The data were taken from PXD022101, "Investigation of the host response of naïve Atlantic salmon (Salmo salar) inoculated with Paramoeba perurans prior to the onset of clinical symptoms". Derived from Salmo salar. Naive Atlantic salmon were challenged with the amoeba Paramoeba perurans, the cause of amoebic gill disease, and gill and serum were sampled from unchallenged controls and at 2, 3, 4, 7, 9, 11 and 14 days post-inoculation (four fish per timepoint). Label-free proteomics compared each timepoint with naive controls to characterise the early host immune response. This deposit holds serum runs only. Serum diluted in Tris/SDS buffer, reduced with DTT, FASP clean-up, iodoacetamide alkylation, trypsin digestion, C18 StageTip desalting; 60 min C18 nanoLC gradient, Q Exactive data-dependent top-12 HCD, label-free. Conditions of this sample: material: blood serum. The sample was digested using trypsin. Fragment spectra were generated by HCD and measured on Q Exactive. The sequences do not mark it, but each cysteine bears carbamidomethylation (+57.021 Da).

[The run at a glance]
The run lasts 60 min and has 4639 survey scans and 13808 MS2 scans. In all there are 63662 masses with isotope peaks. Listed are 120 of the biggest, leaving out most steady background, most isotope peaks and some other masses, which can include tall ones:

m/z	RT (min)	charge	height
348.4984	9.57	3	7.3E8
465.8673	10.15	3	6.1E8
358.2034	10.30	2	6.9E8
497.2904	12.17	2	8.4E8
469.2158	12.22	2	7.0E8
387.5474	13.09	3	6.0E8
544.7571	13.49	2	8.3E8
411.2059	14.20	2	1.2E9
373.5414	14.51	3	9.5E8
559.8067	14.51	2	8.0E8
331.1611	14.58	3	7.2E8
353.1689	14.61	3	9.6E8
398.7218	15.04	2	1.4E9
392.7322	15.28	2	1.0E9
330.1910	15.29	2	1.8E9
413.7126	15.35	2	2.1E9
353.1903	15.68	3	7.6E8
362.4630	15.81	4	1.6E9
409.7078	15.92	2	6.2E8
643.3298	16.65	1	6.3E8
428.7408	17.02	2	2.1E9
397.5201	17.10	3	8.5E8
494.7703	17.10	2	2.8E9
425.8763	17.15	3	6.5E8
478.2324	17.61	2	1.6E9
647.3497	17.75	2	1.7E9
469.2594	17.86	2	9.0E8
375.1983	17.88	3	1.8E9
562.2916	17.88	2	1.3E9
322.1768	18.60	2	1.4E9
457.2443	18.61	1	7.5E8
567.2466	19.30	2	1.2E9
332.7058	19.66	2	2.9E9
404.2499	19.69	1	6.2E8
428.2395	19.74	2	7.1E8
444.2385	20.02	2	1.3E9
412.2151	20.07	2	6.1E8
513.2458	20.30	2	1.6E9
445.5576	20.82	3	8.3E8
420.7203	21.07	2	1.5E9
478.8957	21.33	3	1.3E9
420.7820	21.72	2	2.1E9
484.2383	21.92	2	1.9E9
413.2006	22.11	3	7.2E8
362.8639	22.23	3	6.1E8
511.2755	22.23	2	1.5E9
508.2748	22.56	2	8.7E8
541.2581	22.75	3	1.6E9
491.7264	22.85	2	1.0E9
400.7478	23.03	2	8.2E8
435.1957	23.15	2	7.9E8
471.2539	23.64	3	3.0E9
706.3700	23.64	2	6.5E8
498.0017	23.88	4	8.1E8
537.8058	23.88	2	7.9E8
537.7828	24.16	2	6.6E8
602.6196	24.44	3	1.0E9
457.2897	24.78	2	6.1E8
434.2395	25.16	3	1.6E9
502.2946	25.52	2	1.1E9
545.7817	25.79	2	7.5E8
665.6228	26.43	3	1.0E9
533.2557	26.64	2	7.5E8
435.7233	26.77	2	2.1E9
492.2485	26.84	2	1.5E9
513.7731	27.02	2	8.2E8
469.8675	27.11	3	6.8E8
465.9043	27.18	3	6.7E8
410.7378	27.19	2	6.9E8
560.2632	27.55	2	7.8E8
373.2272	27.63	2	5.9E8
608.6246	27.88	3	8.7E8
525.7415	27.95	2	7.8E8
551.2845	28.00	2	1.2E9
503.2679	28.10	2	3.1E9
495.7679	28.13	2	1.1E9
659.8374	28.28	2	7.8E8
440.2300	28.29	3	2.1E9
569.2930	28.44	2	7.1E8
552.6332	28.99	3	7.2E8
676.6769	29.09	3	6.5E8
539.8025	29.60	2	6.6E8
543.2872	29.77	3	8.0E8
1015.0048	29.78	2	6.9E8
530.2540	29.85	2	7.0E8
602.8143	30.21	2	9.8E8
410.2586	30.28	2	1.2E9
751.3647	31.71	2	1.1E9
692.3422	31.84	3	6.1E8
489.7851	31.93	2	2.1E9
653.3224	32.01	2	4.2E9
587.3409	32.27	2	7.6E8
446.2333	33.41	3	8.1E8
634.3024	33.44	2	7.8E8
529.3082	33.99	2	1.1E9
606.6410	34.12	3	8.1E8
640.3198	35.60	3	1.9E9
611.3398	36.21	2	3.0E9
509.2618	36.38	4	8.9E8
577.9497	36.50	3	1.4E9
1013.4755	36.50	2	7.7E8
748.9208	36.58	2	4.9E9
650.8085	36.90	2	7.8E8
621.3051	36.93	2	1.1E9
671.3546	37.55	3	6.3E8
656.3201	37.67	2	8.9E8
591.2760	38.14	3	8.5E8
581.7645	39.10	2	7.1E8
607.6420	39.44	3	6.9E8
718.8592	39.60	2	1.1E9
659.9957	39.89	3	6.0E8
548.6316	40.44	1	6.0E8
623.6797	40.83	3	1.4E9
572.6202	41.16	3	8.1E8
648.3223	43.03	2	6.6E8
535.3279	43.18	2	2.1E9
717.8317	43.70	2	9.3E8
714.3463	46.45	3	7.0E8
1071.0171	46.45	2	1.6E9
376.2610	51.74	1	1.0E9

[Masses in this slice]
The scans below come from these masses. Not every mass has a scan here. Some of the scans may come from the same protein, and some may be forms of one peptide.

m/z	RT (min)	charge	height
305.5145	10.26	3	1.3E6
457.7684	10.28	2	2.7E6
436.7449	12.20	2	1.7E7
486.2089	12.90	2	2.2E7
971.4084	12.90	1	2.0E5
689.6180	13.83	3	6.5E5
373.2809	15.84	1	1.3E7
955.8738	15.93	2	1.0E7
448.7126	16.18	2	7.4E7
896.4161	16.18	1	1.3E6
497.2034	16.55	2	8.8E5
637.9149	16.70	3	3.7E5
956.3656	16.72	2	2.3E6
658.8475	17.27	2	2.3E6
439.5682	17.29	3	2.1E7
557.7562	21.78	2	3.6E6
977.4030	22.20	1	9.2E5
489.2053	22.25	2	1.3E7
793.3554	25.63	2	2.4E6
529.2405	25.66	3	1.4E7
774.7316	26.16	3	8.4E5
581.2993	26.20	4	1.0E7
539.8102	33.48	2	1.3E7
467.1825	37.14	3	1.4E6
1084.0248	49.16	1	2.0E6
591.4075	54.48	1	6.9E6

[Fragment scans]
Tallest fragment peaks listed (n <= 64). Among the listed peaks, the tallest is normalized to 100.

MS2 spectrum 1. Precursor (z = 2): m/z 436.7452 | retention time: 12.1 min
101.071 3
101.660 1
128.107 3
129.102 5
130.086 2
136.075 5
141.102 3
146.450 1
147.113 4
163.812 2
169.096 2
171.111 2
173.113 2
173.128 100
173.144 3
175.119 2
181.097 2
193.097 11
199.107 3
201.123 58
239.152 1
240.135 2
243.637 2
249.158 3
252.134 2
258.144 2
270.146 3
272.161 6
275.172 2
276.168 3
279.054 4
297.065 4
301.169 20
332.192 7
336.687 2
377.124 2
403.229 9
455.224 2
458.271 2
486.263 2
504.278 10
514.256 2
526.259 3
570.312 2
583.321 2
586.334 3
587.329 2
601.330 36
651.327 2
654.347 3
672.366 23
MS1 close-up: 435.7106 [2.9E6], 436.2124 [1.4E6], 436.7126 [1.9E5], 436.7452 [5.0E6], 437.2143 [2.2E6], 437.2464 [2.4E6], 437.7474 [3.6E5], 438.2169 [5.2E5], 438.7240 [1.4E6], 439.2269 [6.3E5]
Putative peptide: SLAPTAGQK
P(correct): 99%
Other possibilities: none close
Explained peaks: imm. Q 101.07, y1-H2O 129.10, y1-NH3 130.09, AP-CO internal 141.10, y1 147.11, AP internal 169.10, PT-CO internal 171.11, a2 173.13, PT-H2O internal 181.10, PT internal 199.11, b2 201.12, y5-H2O^2+ 243.64, APT-H2O internal 252.13, y2-NH3 258.14, APT internal 270.15, b3 272.16, y2 275.17, y6^2+ 301.17, y3 332.19, y7^2+ 336.69, y4 403.23, PTAGQ internal 455.22, y5-H2O 486.26, y5 504.28, y6-H2O 583.32, y6 601.33, y7 672.37

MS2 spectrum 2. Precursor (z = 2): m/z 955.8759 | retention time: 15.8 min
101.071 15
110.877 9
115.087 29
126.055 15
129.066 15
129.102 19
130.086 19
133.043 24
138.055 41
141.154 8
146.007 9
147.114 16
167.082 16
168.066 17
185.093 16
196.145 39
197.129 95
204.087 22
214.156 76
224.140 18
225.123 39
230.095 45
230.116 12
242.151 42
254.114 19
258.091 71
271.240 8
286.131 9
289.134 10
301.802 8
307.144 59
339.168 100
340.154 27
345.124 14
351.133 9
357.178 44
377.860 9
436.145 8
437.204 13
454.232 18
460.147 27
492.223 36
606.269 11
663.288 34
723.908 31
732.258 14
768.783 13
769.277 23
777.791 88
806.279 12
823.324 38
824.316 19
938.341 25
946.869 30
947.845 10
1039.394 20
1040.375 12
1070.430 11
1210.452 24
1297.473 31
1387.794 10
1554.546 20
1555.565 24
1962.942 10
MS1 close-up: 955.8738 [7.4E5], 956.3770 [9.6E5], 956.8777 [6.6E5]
Putative peptide: QLDPCSGNTDCGNGQCK
P(correct): 99%
Other possibilities: none close
Explained peaks: a1 101.07, y1-H2O 129.10, y1-NH3 130.09, imm. C(cam) 133.04, y1 147.11, a2 214.16, b2-H2O 224.14, b2-NH3 225.12, PC-CO internal 230.10, b2 242.15, PC internal 258.09, y2-H2O 289.13, y2 307.14, b3-H2O 339.17, b3-NH3 340.15, PCS internal 345.12, b3 357.18, b4-NH3 437.20, b4 454.23, DPCS internal 460.15, y4 492.22, y5 606.27, y6 663.29, y14-H2O^2+ 768.78, y14-NH3^2+ 769.28, y14^2+ 777.79, y7-NH3 806.28, y7 823.32, y8 938.34, precursor-H2O^2+ 946.87, y9 1039.39, b10-H2O 1070.43, y11 1210.45, y12 1297.47, y14 1554.55

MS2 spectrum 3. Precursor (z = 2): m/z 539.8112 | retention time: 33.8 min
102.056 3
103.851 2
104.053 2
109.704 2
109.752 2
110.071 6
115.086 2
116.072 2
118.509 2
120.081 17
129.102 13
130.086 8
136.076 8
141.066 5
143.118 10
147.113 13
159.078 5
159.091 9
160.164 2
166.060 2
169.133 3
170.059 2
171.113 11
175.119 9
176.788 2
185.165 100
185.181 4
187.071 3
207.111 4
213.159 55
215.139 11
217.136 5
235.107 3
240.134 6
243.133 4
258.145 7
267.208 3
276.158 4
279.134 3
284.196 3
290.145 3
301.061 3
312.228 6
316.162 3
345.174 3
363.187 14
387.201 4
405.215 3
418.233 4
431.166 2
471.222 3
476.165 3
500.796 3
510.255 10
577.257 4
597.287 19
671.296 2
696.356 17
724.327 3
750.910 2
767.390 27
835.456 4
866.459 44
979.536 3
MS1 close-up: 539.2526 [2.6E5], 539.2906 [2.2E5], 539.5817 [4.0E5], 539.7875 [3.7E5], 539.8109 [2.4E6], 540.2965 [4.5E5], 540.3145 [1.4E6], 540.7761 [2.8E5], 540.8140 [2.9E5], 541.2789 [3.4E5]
Putative peptide: VIVAVSFSEK
P(correct): 99%
Other possibilities: none close
Explained peaks: imm. E 102.06, imm. F 120.08, y1-H2O 129.10, y1-NH3 130.09, VA-CO internal 143.12, y1 147.11, VA internal 171.11, a2 185.17, SF-CO internal 207.11, b2 213.16, SF internal 235.11, y2-H2O 258.15, y2 276.16, IVA internal 284.20, y5-H2O^2+ 290.15, b3 312.23, y3-H2O 345.17, y3 363.19, AVSF internal 405.22, y4 510.26, y5 597.29, y6 696.36, y7 767.39, y8 866.46, y9 979.54

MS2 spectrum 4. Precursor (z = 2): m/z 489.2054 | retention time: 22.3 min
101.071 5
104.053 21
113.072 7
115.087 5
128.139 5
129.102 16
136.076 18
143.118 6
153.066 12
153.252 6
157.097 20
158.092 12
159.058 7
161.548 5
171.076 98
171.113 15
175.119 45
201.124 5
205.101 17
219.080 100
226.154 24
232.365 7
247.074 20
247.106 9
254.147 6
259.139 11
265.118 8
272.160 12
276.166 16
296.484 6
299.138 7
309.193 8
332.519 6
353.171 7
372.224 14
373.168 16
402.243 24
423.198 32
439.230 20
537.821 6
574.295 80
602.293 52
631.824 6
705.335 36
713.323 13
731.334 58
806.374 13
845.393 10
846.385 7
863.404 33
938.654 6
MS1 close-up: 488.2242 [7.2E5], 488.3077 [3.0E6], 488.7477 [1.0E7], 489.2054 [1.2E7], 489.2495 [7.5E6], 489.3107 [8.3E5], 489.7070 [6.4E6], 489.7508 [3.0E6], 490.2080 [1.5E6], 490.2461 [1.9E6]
Putative peptide: DMEYYTR
P(correct): 99%
Other possibilities: none close
Explained peaks: imm. M 104.05, imm. Y 136.08, y1-NH3 158.09, y1 175.12, a2 219.08, b2 247.07, y2-NH3 259.14, y2 276.17, y3 439.23, y4 602.29, y5-H2O 713.32, y5 731.33
Likely also present: LGTMGDNLR, charge 2, m/z 488.75; its peaks: b2 171.11, b3 272.16, y3 402.24, y5 574.30, y6 705.34, y8 863.40

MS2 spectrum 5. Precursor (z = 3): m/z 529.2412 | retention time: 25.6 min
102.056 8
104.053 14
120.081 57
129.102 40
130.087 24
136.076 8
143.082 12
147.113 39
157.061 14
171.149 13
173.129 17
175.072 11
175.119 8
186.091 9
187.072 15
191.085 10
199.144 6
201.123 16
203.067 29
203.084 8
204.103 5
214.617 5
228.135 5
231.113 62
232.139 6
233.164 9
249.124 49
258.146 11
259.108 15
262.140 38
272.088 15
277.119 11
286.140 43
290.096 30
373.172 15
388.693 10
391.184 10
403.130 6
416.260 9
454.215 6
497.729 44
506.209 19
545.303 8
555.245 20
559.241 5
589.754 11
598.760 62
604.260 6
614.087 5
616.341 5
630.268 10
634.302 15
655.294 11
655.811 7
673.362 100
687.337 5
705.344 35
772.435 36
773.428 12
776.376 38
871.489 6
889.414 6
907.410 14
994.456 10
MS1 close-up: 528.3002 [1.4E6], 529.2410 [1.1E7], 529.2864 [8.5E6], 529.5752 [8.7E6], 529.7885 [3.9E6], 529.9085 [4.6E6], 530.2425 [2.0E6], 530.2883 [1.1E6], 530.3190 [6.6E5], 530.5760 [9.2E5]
Putative peptide: EFLSDSMAAKDEDK
P(correct): 99%
Other possibilities: none close
Explained peaks: a1 102.06, imm. M 104.05, imm. F 120.08, y1-H2O 129.10, y1-NH3 130.09, AA internal 143.08, y1 147.11, LS-CO internal 173.13, SD-CO internal 175.07, LS internal 201.12, SD internal 203.07, MA internal 203.08, a2 249.12, b2-H2O 259.11, y2 262.14, SDS-H2O internal 272.09, b2 277.12, SDS internal 290.10, y3-H2O 373.17, y7^2+ 388.69, y3 391.18, y8^2+ 454.22, y9^2+ 497.73, y4 506.21, y10^2+ 555.25, b11-NH3^2+ 589.75, y11^2+ 598.76, y5 634.30, y12^2+ 655.29, y6-H2O 687.34, y6 705.34, y7 776.38, y8-H2O 889.41, y8 907.41, y9 994.46
Likely also present: ADVVGAEALGR, charge 2, m/z 529.29; its peaks: y1 175.12, b2 187.07, y2 232.14, b3 286.14, y4 416.26, y5 545.30, y6 616.34, y7 673.36, y8 772.44

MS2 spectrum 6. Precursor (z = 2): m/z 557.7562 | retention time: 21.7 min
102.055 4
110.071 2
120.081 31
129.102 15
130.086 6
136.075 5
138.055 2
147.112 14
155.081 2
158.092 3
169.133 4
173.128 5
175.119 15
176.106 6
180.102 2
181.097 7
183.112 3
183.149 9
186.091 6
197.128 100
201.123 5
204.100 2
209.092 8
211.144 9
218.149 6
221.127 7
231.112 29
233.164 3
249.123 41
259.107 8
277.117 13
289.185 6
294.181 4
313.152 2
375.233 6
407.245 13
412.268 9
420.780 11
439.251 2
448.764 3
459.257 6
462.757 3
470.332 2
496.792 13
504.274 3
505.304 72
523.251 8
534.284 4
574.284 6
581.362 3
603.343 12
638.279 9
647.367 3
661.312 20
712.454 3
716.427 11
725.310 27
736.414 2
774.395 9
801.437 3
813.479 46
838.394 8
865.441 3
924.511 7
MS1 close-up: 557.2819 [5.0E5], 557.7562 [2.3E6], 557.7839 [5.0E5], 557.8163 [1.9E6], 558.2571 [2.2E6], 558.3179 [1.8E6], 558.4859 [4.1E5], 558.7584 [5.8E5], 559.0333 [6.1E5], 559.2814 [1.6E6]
Against scan 5, this peptide measures about 471.20 Da lighter. The peaks in common include that scan's b2 and y1. Shifted by that mass: that scan's y9 to 523.25 (y5 here).
Putative peptide: EFLSDSM[Oxidation]AAK
P(correct): 99%
Other possibilities: none close
Explained peaks: a1 102.06, imm. F 120.08, y1-H2O 129.10, y1-NH3 130.09, y1 147.11, y2-NH3 201.12, y2 218.15, a2 249.12, b2-H2O 259.11, b2 277.12, y3 289.19, y5-CH4SO 459.26, y5 523.25, y6-CH4SO 574.28, y6 638.28, y7-CH4SO 661.31, y7 725.31, y8-CH4SO 774.40, y8 838.39

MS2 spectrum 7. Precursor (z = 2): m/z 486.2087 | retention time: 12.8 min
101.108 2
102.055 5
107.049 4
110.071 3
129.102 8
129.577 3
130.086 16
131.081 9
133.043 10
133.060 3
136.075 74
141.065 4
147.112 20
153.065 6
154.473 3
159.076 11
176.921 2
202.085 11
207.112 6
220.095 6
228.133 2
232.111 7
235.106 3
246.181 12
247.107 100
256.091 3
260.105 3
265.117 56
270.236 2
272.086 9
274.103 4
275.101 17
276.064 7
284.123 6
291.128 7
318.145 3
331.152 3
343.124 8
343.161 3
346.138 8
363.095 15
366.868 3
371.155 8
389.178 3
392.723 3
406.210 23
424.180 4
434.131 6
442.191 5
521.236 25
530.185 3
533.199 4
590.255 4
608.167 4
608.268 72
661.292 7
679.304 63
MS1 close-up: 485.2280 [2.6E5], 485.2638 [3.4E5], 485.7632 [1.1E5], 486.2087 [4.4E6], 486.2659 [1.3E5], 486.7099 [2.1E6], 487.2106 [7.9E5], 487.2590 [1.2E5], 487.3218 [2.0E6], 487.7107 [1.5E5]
Putative peptide: EYASDCVK
P(correct): 99%
Other possibilities: none close
Explained peaks: imm. K 101.11, a1 102.06, y1-H2O 129.10, y1-NH3 130.09, AS-CO internal 131.08, imm. C(cam) 133.04, imm. Y 136.08, AS-H2O internal 141.07, y1 147.11, AS internal 159.08, YA-CO internal 207.11, CV-CO internal 232.11, YA internal 235.11, y2 246.18, ASD-H2O internal 256.09, CV internal 260.11, a2 265.12, ASD internal 274.10, b2-H2O 275.10, DC internal 276.06, y6-H2O^2+ 331.15, b3-H2O 346.14, SDC internal 363.10, y3 406.21, ASDC internal 434.13, y4 521.24, y5-H2O 590.26, y5 608.27, y6-H2O 661.29, y6 679.30

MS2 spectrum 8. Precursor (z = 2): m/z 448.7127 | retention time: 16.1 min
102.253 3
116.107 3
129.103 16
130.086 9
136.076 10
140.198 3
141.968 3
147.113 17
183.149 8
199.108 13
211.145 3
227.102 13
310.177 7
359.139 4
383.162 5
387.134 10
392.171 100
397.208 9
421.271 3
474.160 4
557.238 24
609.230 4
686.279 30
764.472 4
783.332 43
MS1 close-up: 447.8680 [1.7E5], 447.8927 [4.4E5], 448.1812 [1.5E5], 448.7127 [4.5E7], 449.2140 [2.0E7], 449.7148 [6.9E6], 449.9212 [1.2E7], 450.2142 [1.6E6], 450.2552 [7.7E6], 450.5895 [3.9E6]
Putative peptide: LPECSYK
P(correct): 99%
Other possibilities: none close
Explained peaks: y1-H2O 129.10, y1-NH3 130.09, imm. Y 136.08, y1 147.11, a2 183.15, PE-CO internal 199.11, b2 211.15, PE internal 227.10, y2 310.18, y6-H2O^2+ 383.16, PEC internal 387.13, y6^2+ 392.17, y3 397.21, y4 557.24, y5 686.28, y6 783.33

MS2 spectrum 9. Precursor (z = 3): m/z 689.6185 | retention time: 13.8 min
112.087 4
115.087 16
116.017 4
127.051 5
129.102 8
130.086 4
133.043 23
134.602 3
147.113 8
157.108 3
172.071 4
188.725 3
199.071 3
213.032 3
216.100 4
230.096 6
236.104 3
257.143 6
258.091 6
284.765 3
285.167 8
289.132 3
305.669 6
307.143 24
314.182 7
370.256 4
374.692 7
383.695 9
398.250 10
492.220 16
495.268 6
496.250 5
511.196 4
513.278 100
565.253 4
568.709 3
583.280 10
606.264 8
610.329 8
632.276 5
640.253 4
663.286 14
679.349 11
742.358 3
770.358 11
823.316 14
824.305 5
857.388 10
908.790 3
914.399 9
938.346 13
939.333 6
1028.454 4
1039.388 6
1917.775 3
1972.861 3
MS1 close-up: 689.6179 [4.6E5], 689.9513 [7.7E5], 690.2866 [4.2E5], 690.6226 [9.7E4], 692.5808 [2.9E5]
Against scan 2, this peptide measures about 156.10 Da heavier. Recurring here: scan 2's y1, y2, y4, y5, y6, y7, y8 and y9. Shifted by that mass: scan 2's b2 to 398.25 (b3 here), b3 to 513.28 (b4 here), b4 to 610.33 (b5 here).
Putative peptide: RQLDPCSGNTDCGNGQCK
P(correct): 99%
Other possibilities: none close
Explained peaks: imm. R-NH3 112.09, y1-H2O 129.10, y1-NH3 130.09, imm. C(cam) 133.04, y1 147.11, GN internal 172.07, PC-CO internal 230.10, b4^2+ 257.14, PC internal 258.09, b2 285.17, y2-H2O 289.13, b5^2+ 305.67, y2 307.14, a3 370.26, b3 398.25, y4 492.22, b4-H2O 495.27, b4-NH3 496.25, y9-H2O^2+ 511.20, b4 513.28, b10^2+ 565.25, y10-NH3^2+ 568.71, y5 606.26, b5 610.33, y6 663.29, b6 770.36, y7 823.32, b7 857.39, b8 914.40, y8 938.35, b9 1028.45, y9 1039.39

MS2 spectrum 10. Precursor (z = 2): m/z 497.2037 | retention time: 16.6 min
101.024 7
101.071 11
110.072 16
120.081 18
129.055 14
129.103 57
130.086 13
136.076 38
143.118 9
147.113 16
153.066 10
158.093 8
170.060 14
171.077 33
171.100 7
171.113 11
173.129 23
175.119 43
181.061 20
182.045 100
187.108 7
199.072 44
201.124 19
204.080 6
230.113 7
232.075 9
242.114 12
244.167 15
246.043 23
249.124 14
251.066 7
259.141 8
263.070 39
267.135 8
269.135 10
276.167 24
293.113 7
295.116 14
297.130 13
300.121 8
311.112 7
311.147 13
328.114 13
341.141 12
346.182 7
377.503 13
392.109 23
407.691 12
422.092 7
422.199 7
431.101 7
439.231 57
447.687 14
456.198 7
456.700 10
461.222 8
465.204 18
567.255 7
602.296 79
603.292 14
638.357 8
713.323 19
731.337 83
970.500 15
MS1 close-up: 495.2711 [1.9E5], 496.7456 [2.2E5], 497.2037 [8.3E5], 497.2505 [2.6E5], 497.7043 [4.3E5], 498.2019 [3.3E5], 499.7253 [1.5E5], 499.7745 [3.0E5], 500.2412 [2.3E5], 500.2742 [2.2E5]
Against scan 4, the neutral mass is about 16.00 Da heavier. Shared peaks include that scan's y1, y2, y3, y4 and y5. Shifted by that mass: that scan's b2 to 263.07.
Putative peptide: DM[Oxidation]EYYTR
P(correct): 99%
Other possibilities: none close
Explained peaks: imm. Y 136.08, y1-NH3 158.09, y1 175.12, b2-CH4SO 199.07, y2-NH3 259.14, b2 263.07, y2 276.17, b3-CH4SO 328.11, b3 392.11, y3 439.23, precursor-CH4SO^2+ 465.20, y4 602.30, y5-H2O 713.32, y5 731.34

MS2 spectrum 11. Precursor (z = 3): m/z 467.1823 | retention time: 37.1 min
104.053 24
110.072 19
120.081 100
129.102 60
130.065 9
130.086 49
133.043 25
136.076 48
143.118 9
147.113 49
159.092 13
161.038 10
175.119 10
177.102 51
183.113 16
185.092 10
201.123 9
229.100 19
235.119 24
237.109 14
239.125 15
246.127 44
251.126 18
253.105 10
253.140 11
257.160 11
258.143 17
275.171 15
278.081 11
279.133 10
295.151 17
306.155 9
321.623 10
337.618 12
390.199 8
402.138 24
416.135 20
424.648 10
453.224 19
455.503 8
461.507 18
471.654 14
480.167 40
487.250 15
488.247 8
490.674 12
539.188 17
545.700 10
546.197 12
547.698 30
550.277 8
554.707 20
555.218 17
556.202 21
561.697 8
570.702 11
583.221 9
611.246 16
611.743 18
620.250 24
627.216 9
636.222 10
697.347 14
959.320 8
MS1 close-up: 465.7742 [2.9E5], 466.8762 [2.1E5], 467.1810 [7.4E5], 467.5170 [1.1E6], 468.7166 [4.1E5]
Putative peptide: CIENFEQYMK with a calcium ion in place of two protons (+37.947 Da); the site is not settled
P(correct): 25%
Other possibilities: anything else, 75%
Explained peaks: imm. M 104.05, imm. F 120.08, y1-H2O 129.10, y1-NH3 130.09, a1 133.04, imm. Y 136.08, y1 147.11, a2 246.13, precursor-NH3^3+ 461.51, y8-H2O^2+ 554.71, y9-H2O^2+ 611.25, y9-NH3^2+ 611.74, y9^2+ 620.25, b7 959.32

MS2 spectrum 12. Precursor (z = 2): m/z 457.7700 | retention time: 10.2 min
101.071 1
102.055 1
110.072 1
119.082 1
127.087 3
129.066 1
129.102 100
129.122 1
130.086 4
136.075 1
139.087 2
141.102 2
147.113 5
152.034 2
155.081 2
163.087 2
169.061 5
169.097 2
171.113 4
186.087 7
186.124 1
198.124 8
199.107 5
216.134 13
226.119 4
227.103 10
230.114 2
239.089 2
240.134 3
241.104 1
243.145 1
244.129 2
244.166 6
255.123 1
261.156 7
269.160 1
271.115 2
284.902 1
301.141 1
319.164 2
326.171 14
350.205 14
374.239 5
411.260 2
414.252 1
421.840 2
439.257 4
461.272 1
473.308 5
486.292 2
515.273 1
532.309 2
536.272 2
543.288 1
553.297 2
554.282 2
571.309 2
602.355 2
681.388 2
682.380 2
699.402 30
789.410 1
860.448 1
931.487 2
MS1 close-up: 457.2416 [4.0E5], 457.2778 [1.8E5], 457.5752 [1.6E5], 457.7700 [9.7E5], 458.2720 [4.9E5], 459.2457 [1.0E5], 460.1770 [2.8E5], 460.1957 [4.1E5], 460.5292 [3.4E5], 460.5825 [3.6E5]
Putative peptide: SKPEVLNK
P(correct): 99%
Other possibilities: none close
Explained peaks: imm. E 102.06, y1-H2O 129.10, y1-NH3 130.09, y1 147.11, b2-H2O 198.12, b2-NH3 199.11, b2 216.13, y2-H2O 243.15, y2-NH3 244.13, y2 261.16, PEV internal 326.17, y6^2+ 350.21, y3 374.24, y7^2+ 414.25, PEVL internal 439.26, y4 473.31, PEVLN internal 553.30, y5 602.36, y6-H2O 681.39, y6-NH3 682.38, y6 699.40

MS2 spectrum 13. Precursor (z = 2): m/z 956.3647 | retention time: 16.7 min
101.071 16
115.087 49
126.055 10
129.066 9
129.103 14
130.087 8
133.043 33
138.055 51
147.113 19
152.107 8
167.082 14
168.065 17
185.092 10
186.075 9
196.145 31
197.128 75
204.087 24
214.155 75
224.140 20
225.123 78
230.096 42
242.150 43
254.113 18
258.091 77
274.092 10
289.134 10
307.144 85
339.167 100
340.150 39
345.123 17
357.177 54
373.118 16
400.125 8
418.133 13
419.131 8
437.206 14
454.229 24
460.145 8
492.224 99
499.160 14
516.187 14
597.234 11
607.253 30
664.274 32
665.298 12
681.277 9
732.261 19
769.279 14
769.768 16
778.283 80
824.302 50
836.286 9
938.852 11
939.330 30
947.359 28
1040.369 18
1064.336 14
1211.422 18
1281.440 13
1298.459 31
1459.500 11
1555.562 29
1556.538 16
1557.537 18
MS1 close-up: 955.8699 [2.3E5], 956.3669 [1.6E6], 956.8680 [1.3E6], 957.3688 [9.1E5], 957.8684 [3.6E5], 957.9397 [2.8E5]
Compared with scan 2, this peptide measures about 0.98 Da heavier. Shared peaks include scan 2's b2, b3, b4, y1, y2 and y4. Shifted by that mass: scan 2's y5 to 607.25, y6 to 664.27, y7 to 824.30, y8 to 939.33, y9 to 1040.37.
Putative peptide: QLDPCSGNTDCGN[Deamidated]GQCK
P(correct): 99%
Other possibilities: none close
Explained peaks: a1 101.07, y1-H2O 129.10, y1-NH3 130.09, imm. C(cam) 133.04, y1 147.11, a2 214.16, b2-H2O 224.14, b2-NH3 225.12, PC-CO internal 230.10, b2 242.15, PC internal 258.09, y2-H2O 289.13, y2 307.14, b3-H2O 339.17, b3-NH3 340.15, PCS internal 345.12, b3 357.18, DPC internal 373.12, b4-NH3 437.21, b4 454.23, y4 492.22, PCSGN internal 516.19, b5-NH3 597.23, y5 607.25, y6 664.27, y14-H2O^2+ 769.28, y14-NH3^2+ 769.77, y14^2+ 778.28, y7 824.30, y8 939.33, precursor-H2O^2+ 947.36, y9 1040.37, y12-NH3 1281.44, y14 1555.56

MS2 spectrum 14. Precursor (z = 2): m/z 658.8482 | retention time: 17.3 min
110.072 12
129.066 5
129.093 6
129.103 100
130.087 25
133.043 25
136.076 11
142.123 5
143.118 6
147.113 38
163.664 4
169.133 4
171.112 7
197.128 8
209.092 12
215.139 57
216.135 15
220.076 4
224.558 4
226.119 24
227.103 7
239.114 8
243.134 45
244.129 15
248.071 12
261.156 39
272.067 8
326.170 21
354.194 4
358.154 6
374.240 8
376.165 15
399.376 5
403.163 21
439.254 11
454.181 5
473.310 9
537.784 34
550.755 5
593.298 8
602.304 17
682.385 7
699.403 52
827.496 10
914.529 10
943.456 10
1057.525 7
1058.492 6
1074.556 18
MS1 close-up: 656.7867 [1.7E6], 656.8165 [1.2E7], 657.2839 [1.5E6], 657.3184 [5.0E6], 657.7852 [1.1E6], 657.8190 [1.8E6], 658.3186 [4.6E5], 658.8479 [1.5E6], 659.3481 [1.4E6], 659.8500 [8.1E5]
Against scan 12, the neutral mass is about 402.16 Da heavier. The peaks in common include that scan's y1, y2, y3, y4 and y6.
Putative peptide: IECSKPEVLNK
P(correct): 99%
Other possibilities: none close
Explained peaks: y1-H2O 129.10, y1-NH3 130.09, imm. C(cam) 133.04, y1 147.11, PE-H2O internal 209.09, a2 215.14, SK internal 216.14, CS-CO internal 220.08, PE internal 227.10, b2 243.13, y2-NH3 244.13, CS internal 248.07, y2 261.16, PEV internal 326.17, CSK-H2O internal 358.15, y3 374.24, CSK internal 376.17, b3 403.16, PEVL internal 439.25, y4 473.31, y9^2+ 537.78, y10-H2O^2+ 593.30, y10^2+ 602.30, y6 699.40, y7 827.50, y8 914.53, b8 943.46, y9-NH3 1057.53, y9 1074.56

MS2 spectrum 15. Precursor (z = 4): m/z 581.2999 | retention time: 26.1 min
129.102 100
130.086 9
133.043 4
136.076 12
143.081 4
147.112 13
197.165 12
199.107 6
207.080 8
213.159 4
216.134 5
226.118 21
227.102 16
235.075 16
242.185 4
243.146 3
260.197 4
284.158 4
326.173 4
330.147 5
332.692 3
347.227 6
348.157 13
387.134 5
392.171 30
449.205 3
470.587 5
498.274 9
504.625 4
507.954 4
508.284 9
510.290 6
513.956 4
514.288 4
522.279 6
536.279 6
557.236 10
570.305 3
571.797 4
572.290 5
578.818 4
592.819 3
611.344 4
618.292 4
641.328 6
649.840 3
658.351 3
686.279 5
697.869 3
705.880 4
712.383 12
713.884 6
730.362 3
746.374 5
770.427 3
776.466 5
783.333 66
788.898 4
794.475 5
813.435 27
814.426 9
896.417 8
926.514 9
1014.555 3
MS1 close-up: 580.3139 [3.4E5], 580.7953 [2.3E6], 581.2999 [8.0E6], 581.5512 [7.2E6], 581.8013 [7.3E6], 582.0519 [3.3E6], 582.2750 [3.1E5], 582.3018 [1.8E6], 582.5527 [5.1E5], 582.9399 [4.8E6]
Relative to scan 8, this peptide measures about 1425.76 Da heavier. The peaks in common include that scan's y1, y4, y5, y6 and y6^2+.
Putative peptide: KIECSKPEVLNKLPECSYK
P(correct): 99%
Other possibilities: none close
Explained peaks: y1-H2O 129.10, y1-NH3 130.09, imm. C(cam) 133.04, imm. Y 136.08, y1 147.11, y3^2+ 199.11, b2 242.19, PEC internal 387.13, y6^2+ 392.17, b13^3+ 513.96, b13^3+ M+1 514.29, b9^2+ 536.28, y4 557.24, b10^2+ 592.82, b5 618.29, b11-NH3^2+ 641.33, b11^2+ 649.84, y5 686.28, b12^2+ 713.88, b13^2+ 770.43, y6 783.33, y13^2+ 788.90, y7 896.42

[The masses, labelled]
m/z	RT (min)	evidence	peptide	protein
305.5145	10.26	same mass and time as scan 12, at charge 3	SKPEVLNK	EGF-like domain-containing protein (A0A1S3S0Q1)
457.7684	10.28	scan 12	SKPEVLNK	EGF-like domain-containing protein (A0A1S3S0Q1)
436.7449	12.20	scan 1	SLAPTAGQK	a variant or close relative of Inter-alpha-trypsin inhibitor heavy chain H2 (A0A1S3N022)
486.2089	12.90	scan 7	EYASDCVK	EGF-like domain-containing protein (A0A1S3S0Q1)
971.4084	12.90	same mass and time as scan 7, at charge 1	EYASDCVK	EGF-like domain-containing protein (A0A1S3S0Q1)
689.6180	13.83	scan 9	RQLDPCSGNTDCGNGQCK	EGF-like domain-containing protein (A0A1S3S0Q1)
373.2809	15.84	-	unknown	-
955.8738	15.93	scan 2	QLDPCSGNTDCGNGQCK	EGF-like domain-containing protein (A0A1S3S0Q1)
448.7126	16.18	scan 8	LPECSYK	EGF-like domain-containing protein (A0A1S3S0Q1)
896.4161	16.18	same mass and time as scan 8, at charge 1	LPECSYK	EGF-like domain-containing protein (A0A1S3S0Q1)
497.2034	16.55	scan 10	DM[Oxidation]EYYTR	EGF-like domain-containing protein (A0A1S3S0Q1)
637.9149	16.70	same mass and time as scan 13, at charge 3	QLDPCSGNTDCGN[Deamidated]GQCK	EGF-like domain-containing protein (A0A1S3S0Q1)
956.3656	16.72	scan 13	QLDPCSGNTDCGN[Deamidated]GQCK	EGF-like domain-containing protein (A0A1S3S0Q1)
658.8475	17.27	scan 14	IECSKPEVLNK	EGF-like domain-containing protein (A0A1S3S0Q1)
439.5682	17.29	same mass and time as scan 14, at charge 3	IECSKPEVLNK	EGF-like domain-containing protein (A0A1S3S0Q1)
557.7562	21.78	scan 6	EFLSDSM[Oxidation]AAK	EGF-like domain-containing protein (A0A1S3S0Q1)
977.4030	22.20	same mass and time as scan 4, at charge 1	DMEYYTR	EGF-like domain-containing protein (A0A1S3S0Q1)
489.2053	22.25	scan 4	DMEYYTR	EGF-like domain-containing protein (A0A1S3S0Q1)
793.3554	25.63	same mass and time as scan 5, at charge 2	EFLSDSMAAKDEDK	EGF-like domain-containing protein (A0A1S3S0Q1)
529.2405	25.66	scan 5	EFLSDSMAAKDEDK	EGF-like domain-containing protein (A0A1S3S0Q1)
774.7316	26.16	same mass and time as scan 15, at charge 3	KIECSKPEVLNKLPECSYK	EGF-like domain-containing protein (A0A1S3S0Q1)
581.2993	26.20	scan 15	KIECSKPEVLNKLPECSYK	EGF-like domain-containing protein (A0A1S3S0Q1)
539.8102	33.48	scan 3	VIVAVSFSEK	EGF-like domain-containing protein (A0A1S3S0Q1)
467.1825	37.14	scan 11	CIENFEQYMK + a calcium ion in place of two protons (+37.947 Da) (site open) (only a guess)	EGF-like domain-containing protein (A0A1S3S0Q1), if the peptide is right
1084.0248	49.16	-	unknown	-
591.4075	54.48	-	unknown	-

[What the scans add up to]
- Scans 2, 3, 4, 5, 6, 7, 8, 9, 10, 12, 13, 14 and 15: 11 peptides of EGF-like domain-containing protein (LOC106606371, A0A1S3S0Q1). These scans cover residues 24-30, 152-165, 342-351, 362-388 and 444-461 of its 512 residues. Scan 11 may belong here too.